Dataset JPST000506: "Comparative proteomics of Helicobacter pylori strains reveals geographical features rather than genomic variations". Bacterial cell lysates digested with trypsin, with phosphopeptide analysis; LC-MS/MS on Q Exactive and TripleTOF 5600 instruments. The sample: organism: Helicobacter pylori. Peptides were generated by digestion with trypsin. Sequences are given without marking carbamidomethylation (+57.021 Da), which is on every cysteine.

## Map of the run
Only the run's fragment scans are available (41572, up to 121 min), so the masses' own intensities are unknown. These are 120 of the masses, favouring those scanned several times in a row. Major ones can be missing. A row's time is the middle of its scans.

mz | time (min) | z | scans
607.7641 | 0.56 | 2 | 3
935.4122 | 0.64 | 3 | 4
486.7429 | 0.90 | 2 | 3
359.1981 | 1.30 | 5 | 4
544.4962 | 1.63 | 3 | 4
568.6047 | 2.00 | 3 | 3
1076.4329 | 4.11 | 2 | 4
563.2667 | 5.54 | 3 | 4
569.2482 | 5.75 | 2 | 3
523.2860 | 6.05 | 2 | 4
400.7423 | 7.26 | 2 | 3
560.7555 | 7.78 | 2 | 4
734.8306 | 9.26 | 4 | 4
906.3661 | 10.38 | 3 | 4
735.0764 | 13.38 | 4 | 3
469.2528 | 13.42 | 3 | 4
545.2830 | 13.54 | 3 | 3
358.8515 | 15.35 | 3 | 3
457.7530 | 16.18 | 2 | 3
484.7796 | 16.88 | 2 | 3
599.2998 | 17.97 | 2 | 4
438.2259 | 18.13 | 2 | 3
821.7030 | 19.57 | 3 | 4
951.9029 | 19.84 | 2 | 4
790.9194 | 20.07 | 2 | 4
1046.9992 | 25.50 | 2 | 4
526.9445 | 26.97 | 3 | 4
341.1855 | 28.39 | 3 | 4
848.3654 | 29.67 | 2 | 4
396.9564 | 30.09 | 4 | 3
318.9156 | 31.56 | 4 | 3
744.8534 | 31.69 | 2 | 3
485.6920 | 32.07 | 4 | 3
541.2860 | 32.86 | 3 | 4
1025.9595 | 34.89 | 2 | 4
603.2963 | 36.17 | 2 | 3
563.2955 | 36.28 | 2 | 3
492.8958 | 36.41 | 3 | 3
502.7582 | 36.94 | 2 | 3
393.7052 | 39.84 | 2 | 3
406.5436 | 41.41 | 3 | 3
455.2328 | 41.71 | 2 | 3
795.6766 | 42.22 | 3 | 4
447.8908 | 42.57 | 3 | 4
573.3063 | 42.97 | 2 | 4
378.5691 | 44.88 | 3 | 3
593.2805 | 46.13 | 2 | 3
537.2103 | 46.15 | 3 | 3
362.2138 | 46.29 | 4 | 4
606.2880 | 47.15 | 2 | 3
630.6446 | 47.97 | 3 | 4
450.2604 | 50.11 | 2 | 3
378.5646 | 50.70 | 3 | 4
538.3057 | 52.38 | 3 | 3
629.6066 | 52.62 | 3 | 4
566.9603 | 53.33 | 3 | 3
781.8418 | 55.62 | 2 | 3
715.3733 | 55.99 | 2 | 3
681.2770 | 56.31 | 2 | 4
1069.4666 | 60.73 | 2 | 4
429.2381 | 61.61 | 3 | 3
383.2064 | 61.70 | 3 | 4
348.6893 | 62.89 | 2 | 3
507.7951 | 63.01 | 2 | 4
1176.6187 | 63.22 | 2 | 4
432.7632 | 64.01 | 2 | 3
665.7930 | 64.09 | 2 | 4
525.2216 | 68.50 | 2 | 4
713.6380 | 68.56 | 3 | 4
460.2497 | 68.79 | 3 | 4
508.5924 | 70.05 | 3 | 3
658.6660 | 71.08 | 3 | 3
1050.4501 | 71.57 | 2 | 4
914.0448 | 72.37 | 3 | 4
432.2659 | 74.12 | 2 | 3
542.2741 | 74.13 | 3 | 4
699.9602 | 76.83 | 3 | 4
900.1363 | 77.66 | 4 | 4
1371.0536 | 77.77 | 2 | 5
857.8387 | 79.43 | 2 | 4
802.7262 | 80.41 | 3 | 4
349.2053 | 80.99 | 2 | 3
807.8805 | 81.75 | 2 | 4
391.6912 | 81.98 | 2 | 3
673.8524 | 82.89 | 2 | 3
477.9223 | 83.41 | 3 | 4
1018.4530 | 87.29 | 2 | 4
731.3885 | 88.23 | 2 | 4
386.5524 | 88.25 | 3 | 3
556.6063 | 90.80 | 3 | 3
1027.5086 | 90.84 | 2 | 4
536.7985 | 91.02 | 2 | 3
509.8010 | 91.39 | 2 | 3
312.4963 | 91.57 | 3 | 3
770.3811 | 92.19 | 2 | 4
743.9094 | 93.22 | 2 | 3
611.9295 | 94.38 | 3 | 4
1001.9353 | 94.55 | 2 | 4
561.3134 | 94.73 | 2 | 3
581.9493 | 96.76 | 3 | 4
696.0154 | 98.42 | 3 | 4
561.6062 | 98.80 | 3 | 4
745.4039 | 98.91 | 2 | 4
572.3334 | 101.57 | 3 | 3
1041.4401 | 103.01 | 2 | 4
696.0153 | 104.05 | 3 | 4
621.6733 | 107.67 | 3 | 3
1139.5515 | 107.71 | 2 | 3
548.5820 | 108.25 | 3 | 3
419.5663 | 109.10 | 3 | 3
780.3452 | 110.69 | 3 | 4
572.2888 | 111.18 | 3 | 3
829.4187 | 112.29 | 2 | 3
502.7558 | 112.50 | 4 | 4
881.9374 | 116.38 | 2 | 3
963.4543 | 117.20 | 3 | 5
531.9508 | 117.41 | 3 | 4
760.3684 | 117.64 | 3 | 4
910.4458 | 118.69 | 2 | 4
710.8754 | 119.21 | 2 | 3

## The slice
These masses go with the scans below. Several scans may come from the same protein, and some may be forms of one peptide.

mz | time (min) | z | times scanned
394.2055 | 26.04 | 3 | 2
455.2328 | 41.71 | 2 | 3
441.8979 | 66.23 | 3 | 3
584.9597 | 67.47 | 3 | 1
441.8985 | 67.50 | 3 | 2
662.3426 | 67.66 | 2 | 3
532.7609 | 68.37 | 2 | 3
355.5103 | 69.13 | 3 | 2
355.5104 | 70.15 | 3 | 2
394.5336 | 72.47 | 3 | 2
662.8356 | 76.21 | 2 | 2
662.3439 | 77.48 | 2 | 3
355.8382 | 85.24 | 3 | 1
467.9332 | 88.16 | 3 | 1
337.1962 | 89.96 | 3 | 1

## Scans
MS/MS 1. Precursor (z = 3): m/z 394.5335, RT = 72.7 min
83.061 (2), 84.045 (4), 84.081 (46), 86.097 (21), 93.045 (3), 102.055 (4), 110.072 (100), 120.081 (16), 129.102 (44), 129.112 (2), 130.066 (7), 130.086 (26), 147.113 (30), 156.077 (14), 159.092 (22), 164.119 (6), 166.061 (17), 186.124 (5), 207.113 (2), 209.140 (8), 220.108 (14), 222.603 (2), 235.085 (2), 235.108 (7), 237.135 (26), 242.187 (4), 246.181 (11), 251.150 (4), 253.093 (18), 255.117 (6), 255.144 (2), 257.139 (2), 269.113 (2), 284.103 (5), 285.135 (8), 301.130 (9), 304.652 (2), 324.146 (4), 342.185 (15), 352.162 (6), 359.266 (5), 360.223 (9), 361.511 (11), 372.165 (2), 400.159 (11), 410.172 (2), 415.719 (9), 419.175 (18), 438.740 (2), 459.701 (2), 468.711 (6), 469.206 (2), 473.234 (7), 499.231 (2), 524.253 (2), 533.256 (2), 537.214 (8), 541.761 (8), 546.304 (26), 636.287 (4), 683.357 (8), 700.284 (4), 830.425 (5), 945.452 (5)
Candidates: {"VHN(deam)FHWNVK": "99%"}
Source protein: DNA protection during starvation protein (dps, Q9ZMJ1)
Interpreted peaks:
ion	m/z
y1	147.113
y2	246.181
y3	360.223
y4	546.304
y5	683.357
y5++	342.185
y6	830.425
y6++	415.719
y7	945.452
y7++	473.234
y8++	541.761
y8+++	361.511
b2	237.135
b3	352.162
b4	499.231
b5	636.287
b7++	468.711
y1-H2O	129.102
y1-NH3	130.086
b7-H2O++	459.701
a2	209.140
internal-HN(deam)	253.093
internal-FH-CO	257.139
internal-FH	285.135
internal-WN	301.130
internal-HW	324.146
internal-HN(deam)F	400.159
immonium K-NH3	84.081
immonium H	110.072
immonium F	120.081
immonium W	159.092

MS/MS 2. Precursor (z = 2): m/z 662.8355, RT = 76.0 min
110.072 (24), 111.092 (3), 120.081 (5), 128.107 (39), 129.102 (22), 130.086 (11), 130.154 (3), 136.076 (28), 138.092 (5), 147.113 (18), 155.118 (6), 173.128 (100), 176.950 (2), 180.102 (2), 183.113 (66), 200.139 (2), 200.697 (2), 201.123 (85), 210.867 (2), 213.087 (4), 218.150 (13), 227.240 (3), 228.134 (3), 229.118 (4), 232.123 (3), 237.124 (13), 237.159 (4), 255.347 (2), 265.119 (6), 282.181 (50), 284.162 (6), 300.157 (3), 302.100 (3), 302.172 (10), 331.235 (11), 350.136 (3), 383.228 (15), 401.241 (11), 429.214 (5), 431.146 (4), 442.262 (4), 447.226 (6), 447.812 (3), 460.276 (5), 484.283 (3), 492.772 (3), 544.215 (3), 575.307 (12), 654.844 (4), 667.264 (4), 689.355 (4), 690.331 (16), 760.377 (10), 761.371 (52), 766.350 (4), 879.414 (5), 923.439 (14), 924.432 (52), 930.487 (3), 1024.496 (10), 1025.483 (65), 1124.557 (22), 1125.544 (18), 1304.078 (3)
Candidates: {"VTVTYADDQ(deam)LAK": "99%"}
Source protein: DNA protection during starvation protein (dps, Q9ZMJ1)
Interpreted peaks:
ion	m/z
y1	147.113
y2	218.150
y3	331.235
y4	460.276
y5	575.307
y6	690.331
y7	761.371
y8	924.432
y9	1025.483
y10	1124.557
b2	201.123
b4	401.241
y1-H2O	129.102
y1-NH3	130.086
y2-H2O	200.139
b2-H2O	183.113
b3-H2O	282.181
b4-H2O	383.228
a2	173.128
internal-TY-CO	237.124
internal-TY	265.119
internal-TVT-H2O	284.162
internal-ADD	302.100
internal-TVT	302.172
internal-YAD	350.136
immonium Y	136.076

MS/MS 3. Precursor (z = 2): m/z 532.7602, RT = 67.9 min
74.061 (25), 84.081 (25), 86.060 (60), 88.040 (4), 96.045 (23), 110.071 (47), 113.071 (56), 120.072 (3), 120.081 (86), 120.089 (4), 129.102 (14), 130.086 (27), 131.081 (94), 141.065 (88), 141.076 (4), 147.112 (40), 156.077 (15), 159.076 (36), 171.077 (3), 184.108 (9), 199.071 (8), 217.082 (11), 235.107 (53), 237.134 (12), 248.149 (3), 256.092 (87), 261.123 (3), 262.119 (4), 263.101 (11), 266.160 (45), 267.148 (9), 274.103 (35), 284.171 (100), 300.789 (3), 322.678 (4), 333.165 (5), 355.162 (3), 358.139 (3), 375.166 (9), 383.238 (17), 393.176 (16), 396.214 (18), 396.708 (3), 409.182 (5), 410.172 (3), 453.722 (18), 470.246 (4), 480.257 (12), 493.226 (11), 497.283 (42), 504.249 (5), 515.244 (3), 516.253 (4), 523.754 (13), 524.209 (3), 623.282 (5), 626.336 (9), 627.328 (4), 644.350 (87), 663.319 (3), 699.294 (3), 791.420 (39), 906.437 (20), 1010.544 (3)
Candidates: {"GTDFFNVHK": "99%"}
Source protein: DNA protection during starvation protein (dps, Q9ZMJ1)
Interpreted peaks:
ion	m/z
y1	147.112
y2	284.171
y3	383.238
y4	497.283
y5	644.350
y5++	322.678
y6	791.420
y6++	396.214
y7	906.437
y7++	453.722
y8++	504.249
b2	159.076
b3	274.103
y1-H2O	129.102
y1-NH3	130.086
y2-H2O	266.160
y2-NH3	267.148
y4-NH3	480.257
y5-NH3	627.328
b2-H2O	141.065
b3-H2O	256.092
a2	131.081
precursor-H2O++	523.754
internal-TD-H2O	199.071
internal-TD	217.082
internal-DF-CO	235.107
internal-VH	237.134
internal-FN	262.119
internal-DF	263.101
internal-FFN	409.182
internal-DFF	410.172
internal-DFFN	524.209
immonium T	74.061
immonium K-NH3	84.081
immonium D	88.040
immonium H	110.071
immonium F	120.081

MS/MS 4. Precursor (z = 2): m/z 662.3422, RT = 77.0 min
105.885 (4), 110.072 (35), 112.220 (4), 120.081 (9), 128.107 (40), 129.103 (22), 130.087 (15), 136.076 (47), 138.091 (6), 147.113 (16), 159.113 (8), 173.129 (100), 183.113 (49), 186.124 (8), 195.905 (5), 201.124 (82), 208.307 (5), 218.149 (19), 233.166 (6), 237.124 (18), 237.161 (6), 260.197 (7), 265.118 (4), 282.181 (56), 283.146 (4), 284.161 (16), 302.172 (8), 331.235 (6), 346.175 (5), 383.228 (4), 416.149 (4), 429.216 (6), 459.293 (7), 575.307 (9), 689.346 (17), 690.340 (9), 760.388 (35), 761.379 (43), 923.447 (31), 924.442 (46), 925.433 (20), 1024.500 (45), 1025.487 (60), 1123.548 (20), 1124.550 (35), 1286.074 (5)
Against scan 2, this peptide measures about 0.99 Da lighter. The peaks in common include scan 2's b2, y1, y2 and y3. Moved by the same mass: that scan's y4 to 459.293, y6 to 689.346, y7 to 760.388, y8 to 923.447, y9 to 1024.500.
Candidates: {"VTVTYADDQLAK": "99%"}
Source protein: DNA protection during starvation protein (dps, Q9ZMJ1)
Interpreted peaks:
ion	m/z
y1	147.113
y2	218.149
y3	331.235
y4	459.293
y6	689.346
y7	760.388
y8	923.447
y9	1024.500
b2	201.124
y1-H2O	129.103
y1-NH3	130.087
b2-H2O	183.113
b3-H2O	282.181
b4-H2O	383.228
a2	173.129
internal-TY-CO	237.124
internal-TY	265.118
internal-TVT-H2O	284.161
internal-TVT	302.172
immonium Y	136.076

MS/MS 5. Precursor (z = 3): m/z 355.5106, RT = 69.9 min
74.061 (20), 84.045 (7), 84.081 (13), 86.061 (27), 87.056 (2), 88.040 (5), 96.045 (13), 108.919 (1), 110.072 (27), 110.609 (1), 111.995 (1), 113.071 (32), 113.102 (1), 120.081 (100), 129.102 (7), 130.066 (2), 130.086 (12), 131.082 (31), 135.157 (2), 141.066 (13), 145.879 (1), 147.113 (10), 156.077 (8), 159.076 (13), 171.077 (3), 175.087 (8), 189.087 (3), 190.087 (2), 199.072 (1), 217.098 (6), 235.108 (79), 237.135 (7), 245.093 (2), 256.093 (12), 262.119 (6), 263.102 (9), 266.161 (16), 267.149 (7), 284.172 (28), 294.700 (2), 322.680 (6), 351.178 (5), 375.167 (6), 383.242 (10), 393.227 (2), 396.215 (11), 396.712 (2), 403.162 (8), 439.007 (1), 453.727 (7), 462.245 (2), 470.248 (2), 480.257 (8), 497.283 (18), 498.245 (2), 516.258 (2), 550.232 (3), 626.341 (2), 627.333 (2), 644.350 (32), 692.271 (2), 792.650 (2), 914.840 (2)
The same neutral mass as scan 3, at another charge, but 2 min later. Shared peaks include that scan's y1, y2, y3, y4, y5, y5++, y6++ and y7++.
Candidates: {"GTDFFNVHK": "99%"}
Source protein: DNA protection during starvation protein (dps, Q9ZMJ1)
Interpreted peaks:
ion	m/z
y1	147.113
y1++	74.061
y2	284.172
y3	383.242
y4	497.283
y5	644.350
y5++	322.680
y6++	396.215
y7++	453.727
b2	159.076
y1-H2O	129.102
y1-NH3	130.086
y2-H2O	266.161
y4-NH3	480.257
b2-H2O	141.066
b3-H2O	256.093
b4-H2O	403.162
b5-H2O	550.232
a2	131.082
internal-DF-CO	235.108
internal-VH	237.135
internal-FN	262.119
internal-DF	263.102
internal-NVH	351.178
internal-FNVH	498.245
immonium K-NH3	84.081
immonium N	87.056
immonium D	88.040
immonium H	110.072
immonium F	120.081

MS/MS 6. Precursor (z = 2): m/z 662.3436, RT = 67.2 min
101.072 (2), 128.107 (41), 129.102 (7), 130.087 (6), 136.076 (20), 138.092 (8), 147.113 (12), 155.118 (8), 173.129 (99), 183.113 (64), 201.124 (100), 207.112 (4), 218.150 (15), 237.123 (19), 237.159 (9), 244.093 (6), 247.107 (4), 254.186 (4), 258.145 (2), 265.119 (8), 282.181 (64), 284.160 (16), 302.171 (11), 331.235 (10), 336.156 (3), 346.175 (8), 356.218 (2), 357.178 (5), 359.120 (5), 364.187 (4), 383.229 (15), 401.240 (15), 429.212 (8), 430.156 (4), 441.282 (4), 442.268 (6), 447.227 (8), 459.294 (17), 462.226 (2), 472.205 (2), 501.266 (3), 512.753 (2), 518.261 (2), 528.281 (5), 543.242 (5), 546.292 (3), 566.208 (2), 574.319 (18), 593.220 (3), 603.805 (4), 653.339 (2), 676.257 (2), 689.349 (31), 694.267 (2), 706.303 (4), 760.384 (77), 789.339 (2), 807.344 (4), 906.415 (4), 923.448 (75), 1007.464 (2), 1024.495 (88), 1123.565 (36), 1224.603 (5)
The same precursor as scan 4, but 10 min earlier. Recurring here: that scan's y1, y2, y3, y4, y6, y7, y8 and y9.
Candidates: {"VTVTYADDQLAK": "99%"}
Source protein: DNA protection during starvation protein (dps, Q9ZMJ1)
Interpreted peaks:
ion	m/z
y1	147.113
y2	218.150
y3	331.235
y4	459.294
y5	574.319
y6	689.349
y7	760.384
y8	923.448
y8++	462.226
y9	1024.495
y9++	512.753
y10	1123.565
y11	1224.603
b2	201.124
b4	401.240
y1-H2O	129.102
y1-NH3	130.087
y4-H2O	441.282
y4-NH3	442.268
y8-NH3	906.415
y9-NH3	1007.464
y11-H2O++	603.805
b2-H2O	183.113
b3-H2O	282.181
b4-H2O	383.229
b5-H2O	546.292
a2	173.129
precursor-H2O++	653.339
internal-TY-CO	237.123
internal-DQ	244.093
internal-TY-H2O	247.107
internal-TY	265.119
internal-TVT-H2O	284.160
internal-TVT	302.171
internal-TYA	336.156
internal-VTY-H2O	346.175
internal-DQL	357.178
internal-DDQ	359.120
internal-VTY	364.187
internal-ADDQ	430.156
internal-DDQL	472.205
immonium Q	101.072
immonium Y	136.076

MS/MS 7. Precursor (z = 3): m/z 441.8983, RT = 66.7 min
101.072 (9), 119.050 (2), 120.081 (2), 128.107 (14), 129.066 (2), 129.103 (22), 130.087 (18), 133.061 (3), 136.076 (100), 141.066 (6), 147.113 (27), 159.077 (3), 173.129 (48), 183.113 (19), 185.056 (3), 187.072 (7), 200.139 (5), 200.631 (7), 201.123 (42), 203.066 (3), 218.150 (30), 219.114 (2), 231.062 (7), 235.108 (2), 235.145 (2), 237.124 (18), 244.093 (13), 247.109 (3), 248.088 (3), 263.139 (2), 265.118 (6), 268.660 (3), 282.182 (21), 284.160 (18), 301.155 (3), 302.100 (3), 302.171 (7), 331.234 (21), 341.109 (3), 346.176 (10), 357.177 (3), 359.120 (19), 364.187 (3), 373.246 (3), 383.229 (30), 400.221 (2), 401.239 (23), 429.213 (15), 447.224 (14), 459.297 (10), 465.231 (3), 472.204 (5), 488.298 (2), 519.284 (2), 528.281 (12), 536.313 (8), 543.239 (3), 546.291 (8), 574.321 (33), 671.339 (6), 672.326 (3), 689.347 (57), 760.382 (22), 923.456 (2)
Same neutral mass as scan 6, in a different charge state and at about the same time. The peaks in common include that scan's y1, y2, y3, y4, y5, y6, y7 and y8.
Candidates: {"VTVTYADDQLAK": "99%"}
Source protein: DNA protection during starvation protein (dps, Q9ZMJ1)
Interpreted peaks:
ion	m/z
y1	147.113
y2	218.150
y3	331.234
y4	459.297
y5	574.321
y6	689.347
y7	760.382
y8	923.456
b2	201.123
b4	401.239
y1-H2O	129.103
y1-NH3	130.087
y2-H2O	200.139
y6-H2O	671.339
y6-NH3	672.326
b2-H2O	183.113
b3-H2O	282.182
b4-H2O	383.229
b5-H2O	546.291
a2	173.129
a4	373.246
internal-AD-CO	159.077
internal-AD	187.072
internal-DD-CO	203.066
internal-DD	231.062
internal-YA	235.108
internal-TY-CO	237.124
internal-DQ	244.093
internal-TY-H2O	247.109
internal-TY	265.118
internal-TVT-H2O	284.160
internal-ADD	302.100
internal-TVT	302.171
internal-VTY-H2O	346.176
internal-DQL	357.177
internal-DDQ	359.120
internal-VTY	364.187
internal-TVTY	465.231
internal-DDQL	472.204
immonium Q	101.072
immonium Y	136.076

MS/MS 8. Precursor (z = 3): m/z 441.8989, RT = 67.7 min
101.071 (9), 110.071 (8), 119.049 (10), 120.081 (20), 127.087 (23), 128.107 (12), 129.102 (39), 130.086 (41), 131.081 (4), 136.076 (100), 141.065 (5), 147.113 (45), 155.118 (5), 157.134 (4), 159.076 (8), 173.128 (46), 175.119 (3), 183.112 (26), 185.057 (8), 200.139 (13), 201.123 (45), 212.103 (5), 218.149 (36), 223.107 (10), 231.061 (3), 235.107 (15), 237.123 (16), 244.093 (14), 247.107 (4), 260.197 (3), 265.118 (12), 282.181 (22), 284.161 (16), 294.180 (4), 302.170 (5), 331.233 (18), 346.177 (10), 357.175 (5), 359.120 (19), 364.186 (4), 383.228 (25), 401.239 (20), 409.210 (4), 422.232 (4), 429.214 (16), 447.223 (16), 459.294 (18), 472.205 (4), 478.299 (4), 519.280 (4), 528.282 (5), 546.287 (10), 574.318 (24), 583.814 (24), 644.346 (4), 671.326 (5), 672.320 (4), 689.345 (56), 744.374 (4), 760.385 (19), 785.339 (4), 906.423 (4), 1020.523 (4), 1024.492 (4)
Same precursor as scan 7. Recurring here: scan 7's b4, y1, y2, y3, y4, y5, y6 and y7.
Candidates: {"VTVTYADDQLAK": "99%"}
Source protein: DNA protection during starvation protein (dps, Q9ZMJ1)
Interpreted peaks:
ion	m/z
y1	147.113
y2	218.149
y3	331.233
y4	459.294
y5	574.318
y6	689.345
y7	760.385
y9	1024.492
b2	201.123
b4	401.239
y1-H2O	129.102
y1-NH3	130.086
y2-H2O	200.139
y6-NH3	672.320
y8-NH3	906.423
b2-H2O	183.112
b3-H2O	282.181
b4-H2O	383.228
b5-H2O	546.287
a2	173.128
internal-DD	231.061
internal-YA	235.107
internal-TY-CO	237.123
internal-DQ	244.093
internal-TY-H2O	247.107
internal-TY	265.118
internal-TVT-H2O	284.161
internal-TVT	302.170
internal-VTY-H2O	346.177
internal-DQL	357.175
internal-DDQ	359.120
internal-VTY	364.186
internal-DDQL	472.205
immonium Q	101.071
immonium Y	136.076

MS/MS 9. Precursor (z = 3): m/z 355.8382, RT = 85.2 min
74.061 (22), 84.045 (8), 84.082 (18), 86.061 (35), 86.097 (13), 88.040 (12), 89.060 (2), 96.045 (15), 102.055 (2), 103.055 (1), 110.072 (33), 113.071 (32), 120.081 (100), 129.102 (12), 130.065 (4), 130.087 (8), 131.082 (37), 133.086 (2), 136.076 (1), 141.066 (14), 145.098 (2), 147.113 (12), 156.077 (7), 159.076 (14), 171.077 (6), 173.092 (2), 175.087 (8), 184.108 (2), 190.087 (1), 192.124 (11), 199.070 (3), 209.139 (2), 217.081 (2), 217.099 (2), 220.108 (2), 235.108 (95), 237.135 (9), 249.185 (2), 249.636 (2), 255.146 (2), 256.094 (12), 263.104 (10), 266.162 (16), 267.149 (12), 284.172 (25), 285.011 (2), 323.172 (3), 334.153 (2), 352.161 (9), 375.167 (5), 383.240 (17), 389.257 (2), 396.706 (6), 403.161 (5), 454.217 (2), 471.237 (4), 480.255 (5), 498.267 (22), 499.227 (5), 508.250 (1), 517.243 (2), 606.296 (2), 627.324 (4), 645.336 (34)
Compared with scan 5, the neutral mass is about 0.98 Da heavier. Shared peaks include scan 5's b2, y1, y1++, y2 and y3. Shifted by that mass, divided by the ion's charge: scan 5's y4 to 498.267, y5 to 645.336, y5++ to 323.172, y6++ to 396.706, y7++ to 454.217.
Candidates: {"GTDFFN(deam)VHK": "99%"}
Source protein: DNA protection during starvation protein (dps, Q9ZMJ1)
Interpreted peaks:
ion	m/z
y1	147.113
y1++	74.061
y2	284.172
y3	383.240
y3++	192.124
y4	498.267
y4++	249.636
y5	645.336
y5++	323.172
y6++	396.706
y7++	454.217
b2	159.076
y1-H2O	129.102
y1-NH3	130.087
y2-H2O	266.162
y4-H2O	480.255
b2-H2O	141.066
b3-H2O	256.094
b4-H2O	403.161
a2	131.082
internal-TD-H2O	199.070
internal-VH-CO	209.139
internal-TD	217.081
internal-DF-CO	235.108
internal-VH	237.135
internal-DF	263.104
internal-N(deam)VH	352.161
internal-FN(deam)VH	499.227
immonium K-NH3	84.082
immonium D	88.040
immonium H	110.072
immonium F	120.081

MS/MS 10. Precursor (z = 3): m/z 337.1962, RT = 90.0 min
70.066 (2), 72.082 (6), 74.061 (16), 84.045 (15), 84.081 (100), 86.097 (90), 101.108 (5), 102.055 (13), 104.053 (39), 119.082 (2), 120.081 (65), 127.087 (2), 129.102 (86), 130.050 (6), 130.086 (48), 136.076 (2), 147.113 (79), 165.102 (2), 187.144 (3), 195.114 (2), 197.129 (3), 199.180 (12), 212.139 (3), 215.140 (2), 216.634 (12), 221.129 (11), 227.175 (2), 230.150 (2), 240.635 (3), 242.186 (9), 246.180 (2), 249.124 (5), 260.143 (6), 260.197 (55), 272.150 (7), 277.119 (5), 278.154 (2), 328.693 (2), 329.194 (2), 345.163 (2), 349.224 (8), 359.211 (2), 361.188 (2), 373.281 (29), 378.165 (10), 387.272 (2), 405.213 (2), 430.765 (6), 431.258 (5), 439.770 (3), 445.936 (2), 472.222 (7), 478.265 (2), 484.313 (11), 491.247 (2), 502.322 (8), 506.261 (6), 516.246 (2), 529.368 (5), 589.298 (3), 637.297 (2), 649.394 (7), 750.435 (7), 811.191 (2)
Candidates: {"MKTFEILK": "99%"}
Source protein: DNA protection during starvation protein (dps, Q9ZMJ1)
Interpreted peaks:
ion	m/z
y1	147.113
y1++	74.061
y2	260.197
y3	373.281
y3++	187.144
y4	502.322
y5	649.394
y6	750.435
y7++	439.770
b2	260.143
b3	361.188
b5	637.297
y1-H2O	129.102
y1-NH3	130.086
y2-H2O	242.186
y4-H2O	484.313
y7-H2O++	430.765
y7-NH3++	431.258
internal-IL-CO	199.180
internal-KT-H2O	212.139
internal-TF-CO	221.129
internal-IL	227.175
internal-KT	230.150
internal-TF	249.124
internal-FE	277.119
internal-TFE	378.165
internal-TFEI	491.247
internal-KTFE	506.261
immonium E-H2O	84.045
immonium K-NH3	84.081
immonium L/I	86.097
immonium K	101.108
immonium E	102.055
immonium M	104.053
immonium F	120.081

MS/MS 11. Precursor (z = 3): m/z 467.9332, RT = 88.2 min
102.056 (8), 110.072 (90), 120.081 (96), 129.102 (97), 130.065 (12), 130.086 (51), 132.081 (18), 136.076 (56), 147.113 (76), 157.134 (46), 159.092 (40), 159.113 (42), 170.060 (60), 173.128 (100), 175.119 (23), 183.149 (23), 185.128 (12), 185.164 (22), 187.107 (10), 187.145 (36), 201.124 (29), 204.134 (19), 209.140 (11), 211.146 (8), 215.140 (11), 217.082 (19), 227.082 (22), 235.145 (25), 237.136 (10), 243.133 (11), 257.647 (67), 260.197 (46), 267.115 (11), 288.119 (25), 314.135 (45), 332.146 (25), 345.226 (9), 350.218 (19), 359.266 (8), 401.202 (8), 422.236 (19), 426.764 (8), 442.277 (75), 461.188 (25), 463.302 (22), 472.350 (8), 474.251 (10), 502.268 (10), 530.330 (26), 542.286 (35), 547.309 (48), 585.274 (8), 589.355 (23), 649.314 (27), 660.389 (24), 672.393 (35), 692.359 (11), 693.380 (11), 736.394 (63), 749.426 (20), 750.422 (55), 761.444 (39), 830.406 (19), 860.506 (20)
Candidates: {"GHHPLVTLSEAIK": "50%", "GHHPLVTLSEALK": "50%"}
Leucine and isoleucine cannot be told apart here.
Source protein: DNA protection during starvation protein (dps, Q9ZMJ1)
Interpreted peaks (top candidate):
ion	m/z
y1	147.113
y2	260.197
y5	547.309
y6	660.389
y7	761.444
y8	860.506
b3	332.146
b5	542.286
y1-H2O	129.102
y1-NH3	130.086
b3-H2O	314.135
internal-SEA	288.119
internal-LSEA	401.202
immonium E	102.056
immonium H	110.072

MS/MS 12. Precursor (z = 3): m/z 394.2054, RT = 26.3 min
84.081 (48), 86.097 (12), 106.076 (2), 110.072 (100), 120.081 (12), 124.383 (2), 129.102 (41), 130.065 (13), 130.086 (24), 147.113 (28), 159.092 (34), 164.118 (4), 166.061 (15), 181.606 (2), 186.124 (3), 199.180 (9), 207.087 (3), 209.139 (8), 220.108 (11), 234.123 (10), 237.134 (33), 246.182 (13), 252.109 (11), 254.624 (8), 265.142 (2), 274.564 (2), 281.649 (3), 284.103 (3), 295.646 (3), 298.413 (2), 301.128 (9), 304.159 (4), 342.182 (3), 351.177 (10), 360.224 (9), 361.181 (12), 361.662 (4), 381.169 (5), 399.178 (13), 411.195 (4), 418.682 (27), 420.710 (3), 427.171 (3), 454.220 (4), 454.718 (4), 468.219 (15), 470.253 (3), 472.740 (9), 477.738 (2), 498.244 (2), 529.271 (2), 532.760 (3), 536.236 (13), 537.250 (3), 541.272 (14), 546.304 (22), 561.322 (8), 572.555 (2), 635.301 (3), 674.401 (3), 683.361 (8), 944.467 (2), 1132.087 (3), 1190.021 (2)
Relative to scan 1, the neutral mass is about 0.98 Da lighter. Shared peaks include scan 1's b2, y1, y2, y3, y4, y5 and y5++. Moved by the same mass, divided by the ion's charge: scan 1's b3 to 351.177, b4 to 498.244, b5 to 635.301, b7++ to 468.219, y7 to 944.467.
Candidates: {"VHNFHWNVK": "99%"}
Source protein: DNA protection during starvation protein (dps, Q9ZMJ1)
Interpreted peaks:
ion	m/z
y1	147.113
y2	246.182
y3	360.224
y4	546.304
y5	683.361
y5++	342.182
y7	944.467
y7++	472.740
y8++	541.272
y8+++	361.181
b2	237.134
b3	351.177
b4	498.244
b5	635.301
b6++	411.195
b7++	468.219
y1-H2O	129.102
y1-NH3	130.086
y4-NH3	529.271
y4-NH3++	265.142
y8-NH3++	532.760
a2	209.139
a4	470.253
internal-HN	252.109
internal-WN	301.128
internal-HNF	399.178
internal-HNFH	536.236
immonium K-NH3	84.081
immonium H	110.072
immonium F	120.081
immonium W	159.092

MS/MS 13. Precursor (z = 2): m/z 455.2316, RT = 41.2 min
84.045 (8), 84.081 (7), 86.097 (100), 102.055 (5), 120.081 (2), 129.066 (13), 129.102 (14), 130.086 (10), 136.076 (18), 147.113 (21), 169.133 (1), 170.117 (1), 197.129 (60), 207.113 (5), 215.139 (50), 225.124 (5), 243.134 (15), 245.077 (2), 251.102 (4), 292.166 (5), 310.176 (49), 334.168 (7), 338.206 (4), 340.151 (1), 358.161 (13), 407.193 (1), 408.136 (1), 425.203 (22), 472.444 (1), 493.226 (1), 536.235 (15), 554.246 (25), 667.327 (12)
Candidates: {"EILEDYK": "99%"}
Source protein: DNA protection during starvation protein (dps, Q9ZMJ1)
Interpreted peaks:
ion	m/z
y1	147.113
y2	310.176
y3	425.203
y4	554.246
y5	667.327
y5++	334.168
b2	243.134
y1-H2O	129.102
y1-NH3	130.086
y2-H2O	292.166
y3-H2O	407.193
y4-H2O	536.235
b2-H2O	225.124
b3-H2O	338.206
a1	102.055
a2	215.139
internal-ED	245.077
internal-LED-H2O	340.151
internal-LED	358.161
immonium E-H2O	84.045
immonium K-NH3	84.081
immonium L/I	86.097
immonium Y	136.076

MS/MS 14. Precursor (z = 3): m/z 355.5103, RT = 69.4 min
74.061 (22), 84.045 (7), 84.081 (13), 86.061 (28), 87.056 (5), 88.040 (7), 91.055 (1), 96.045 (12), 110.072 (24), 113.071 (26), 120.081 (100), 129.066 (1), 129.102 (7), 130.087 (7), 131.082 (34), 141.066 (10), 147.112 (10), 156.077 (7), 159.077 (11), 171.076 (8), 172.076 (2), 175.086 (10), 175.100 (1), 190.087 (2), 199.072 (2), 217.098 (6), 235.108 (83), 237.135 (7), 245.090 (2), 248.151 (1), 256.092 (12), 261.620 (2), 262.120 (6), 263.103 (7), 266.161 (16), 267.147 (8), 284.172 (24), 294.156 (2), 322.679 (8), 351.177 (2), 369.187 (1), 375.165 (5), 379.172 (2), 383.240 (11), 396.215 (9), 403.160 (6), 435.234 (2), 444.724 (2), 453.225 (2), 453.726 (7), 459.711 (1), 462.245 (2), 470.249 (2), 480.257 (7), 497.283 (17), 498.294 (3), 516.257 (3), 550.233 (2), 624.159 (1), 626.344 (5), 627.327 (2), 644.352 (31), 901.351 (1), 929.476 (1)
Same precursor as scan 5. Recurring here: scan 5's y1++, y2, y3, y4, y5, y5++, y6++ and y7++.
Candidates: {"GTDFFNVHK": "99%"}
Source protein: DNA protection during starvation protein (dps, Q9ZMJ1)
Interpreted peaks:
ion	m/z
y1	147.112
y1++	74.061
y2	284.172
y3	383.240
y4	497.283
y5	644.352
y5++	322.679
y6++	396.215
y7++	453.726
b2	159.077
b8++	459.711
y1-H2O	129.102
y1-NH3	130.087
y2-H2O	266.161
y2-NH3	267.147
y4-NH3	480.257
y5-NH3	627.327
y7-H2O++	444.724
b2-H2O	141.066
b3-H2O	256.092
b4-H2O	403.160
b5-H2O	550.233
a2	131.082
internal-DF-CO	235.108
internal-VH	237.135
internal-FN	262.120
internal-DF	263.103
internal-NVH	351.177
immonium K-NH3	84.081
immonium N	87.056
immonium D	88.040
immonium H	110.072
immonium F	120.081

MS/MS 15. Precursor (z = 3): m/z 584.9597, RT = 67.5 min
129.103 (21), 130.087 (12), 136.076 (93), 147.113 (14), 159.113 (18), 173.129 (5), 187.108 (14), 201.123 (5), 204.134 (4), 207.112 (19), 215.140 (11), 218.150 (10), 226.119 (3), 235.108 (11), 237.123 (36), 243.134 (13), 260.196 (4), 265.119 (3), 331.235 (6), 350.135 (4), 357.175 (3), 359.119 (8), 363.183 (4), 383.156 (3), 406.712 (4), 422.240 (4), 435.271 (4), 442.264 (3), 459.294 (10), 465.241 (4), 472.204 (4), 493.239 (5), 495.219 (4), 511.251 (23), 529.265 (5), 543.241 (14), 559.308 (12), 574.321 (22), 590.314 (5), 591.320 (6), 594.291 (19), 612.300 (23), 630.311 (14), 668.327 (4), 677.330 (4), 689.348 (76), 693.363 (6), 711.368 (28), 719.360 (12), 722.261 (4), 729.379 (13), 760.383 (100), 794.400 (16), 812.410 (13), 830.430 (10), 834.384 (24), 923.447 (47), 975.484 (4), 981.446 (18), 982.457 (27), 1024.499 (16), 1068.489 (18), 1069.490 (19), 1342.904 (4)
Compared with scan 8, this peptide measures about 429.18 Da heavier. The peaks in common include scan 8's y1, y2, y3, y4, y5, y6, y7 and y9. Shifted by that mass: scan 8's b2 to 630.311 (b6 here), b4 to 830.430 (b8 here).
Candidates: {"EGDKVTVTYADDQLAK": "99%"}
Source protein: DNA protection during starvation protein (dps, Q9ZMJ1)
Interpreted peaks:
ion	m/z
y1	147.113
y2	218.150
y3	331.235
y4	459.294
y5	574.321
y6	689.348
y7	760.383
y8	923.447
y9	1024.499
y15++	812.410
b5	529.265
b6	630.311
b7	729.379
b8	830.430
y1-H2O	129.103
y1-NH3	130.087
y2-NH3	201.123
y4-NH3	442.264
b5-H2O	511.251
b6-H2O	612.300
b7-H2O	711.368
b8-H2O++	406.712
b9-H2O	975.484
internal-YA-CO	207.112
internal-YA	235.108
internal-TY-CO	237.123
internal-TY	265.119
internal-YAD	350.135
internal-DQL	357.175
internal-DDQ	359.119
internal-DDQL	472.204
immonium Y	136.076
Looks chimeric with: VSFDESQDLK, 2+, precursor 584.28. Ions: b2 187.108, y2 260.196, y5 590.314, y6 719.360, y7 834.384, y9 1068.489

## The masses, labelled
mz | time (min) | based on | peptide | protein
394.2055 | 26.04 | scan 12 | VHNFHWNVK | dps
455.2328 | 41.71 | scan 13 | EILEDYK | dps
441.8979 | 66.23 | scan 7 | VTVTYADDQLAK | dps
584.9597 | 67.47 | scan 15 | EGDKVTVTYADDQLAK | dps
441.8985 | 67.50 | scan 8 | VTVTYADDQLAK | dps
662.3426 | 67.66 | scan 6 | VTVTYADDQLAK | dps
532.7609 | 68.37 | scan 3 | GTDFFNVHK | dps
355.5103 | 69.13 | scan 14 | GTDFFNVHK | dps
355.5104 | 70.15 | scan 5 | GTDFFNVHK | dps
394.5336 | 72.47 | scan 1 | VHN(deam)FHWNVK | dps
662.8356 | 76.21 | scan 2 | VTVTYADDQ(deam)LAK | dps
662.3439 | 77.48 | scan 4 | VTVTYADDQLAK | dps
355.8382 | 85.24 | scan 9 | GTDFFN(deam)VHK | dps
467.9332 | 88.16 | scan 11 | GHHPLVTLSEAIK (I or L uncertain) | dps
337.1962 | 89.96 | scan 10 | MKTFEILK | dps

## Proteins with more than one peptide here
- Scans 1, 2, 3, 4, 5, 6, 7, 8, 9, 10, 11, 12, 13, 14 and 15: 7 peptides of DNA protection during starvation protein (dps, Q9ZMJ1). These scans cover residues 1-8, 21-38, 62-74, 94-100 and 116-131 of its 144 residues.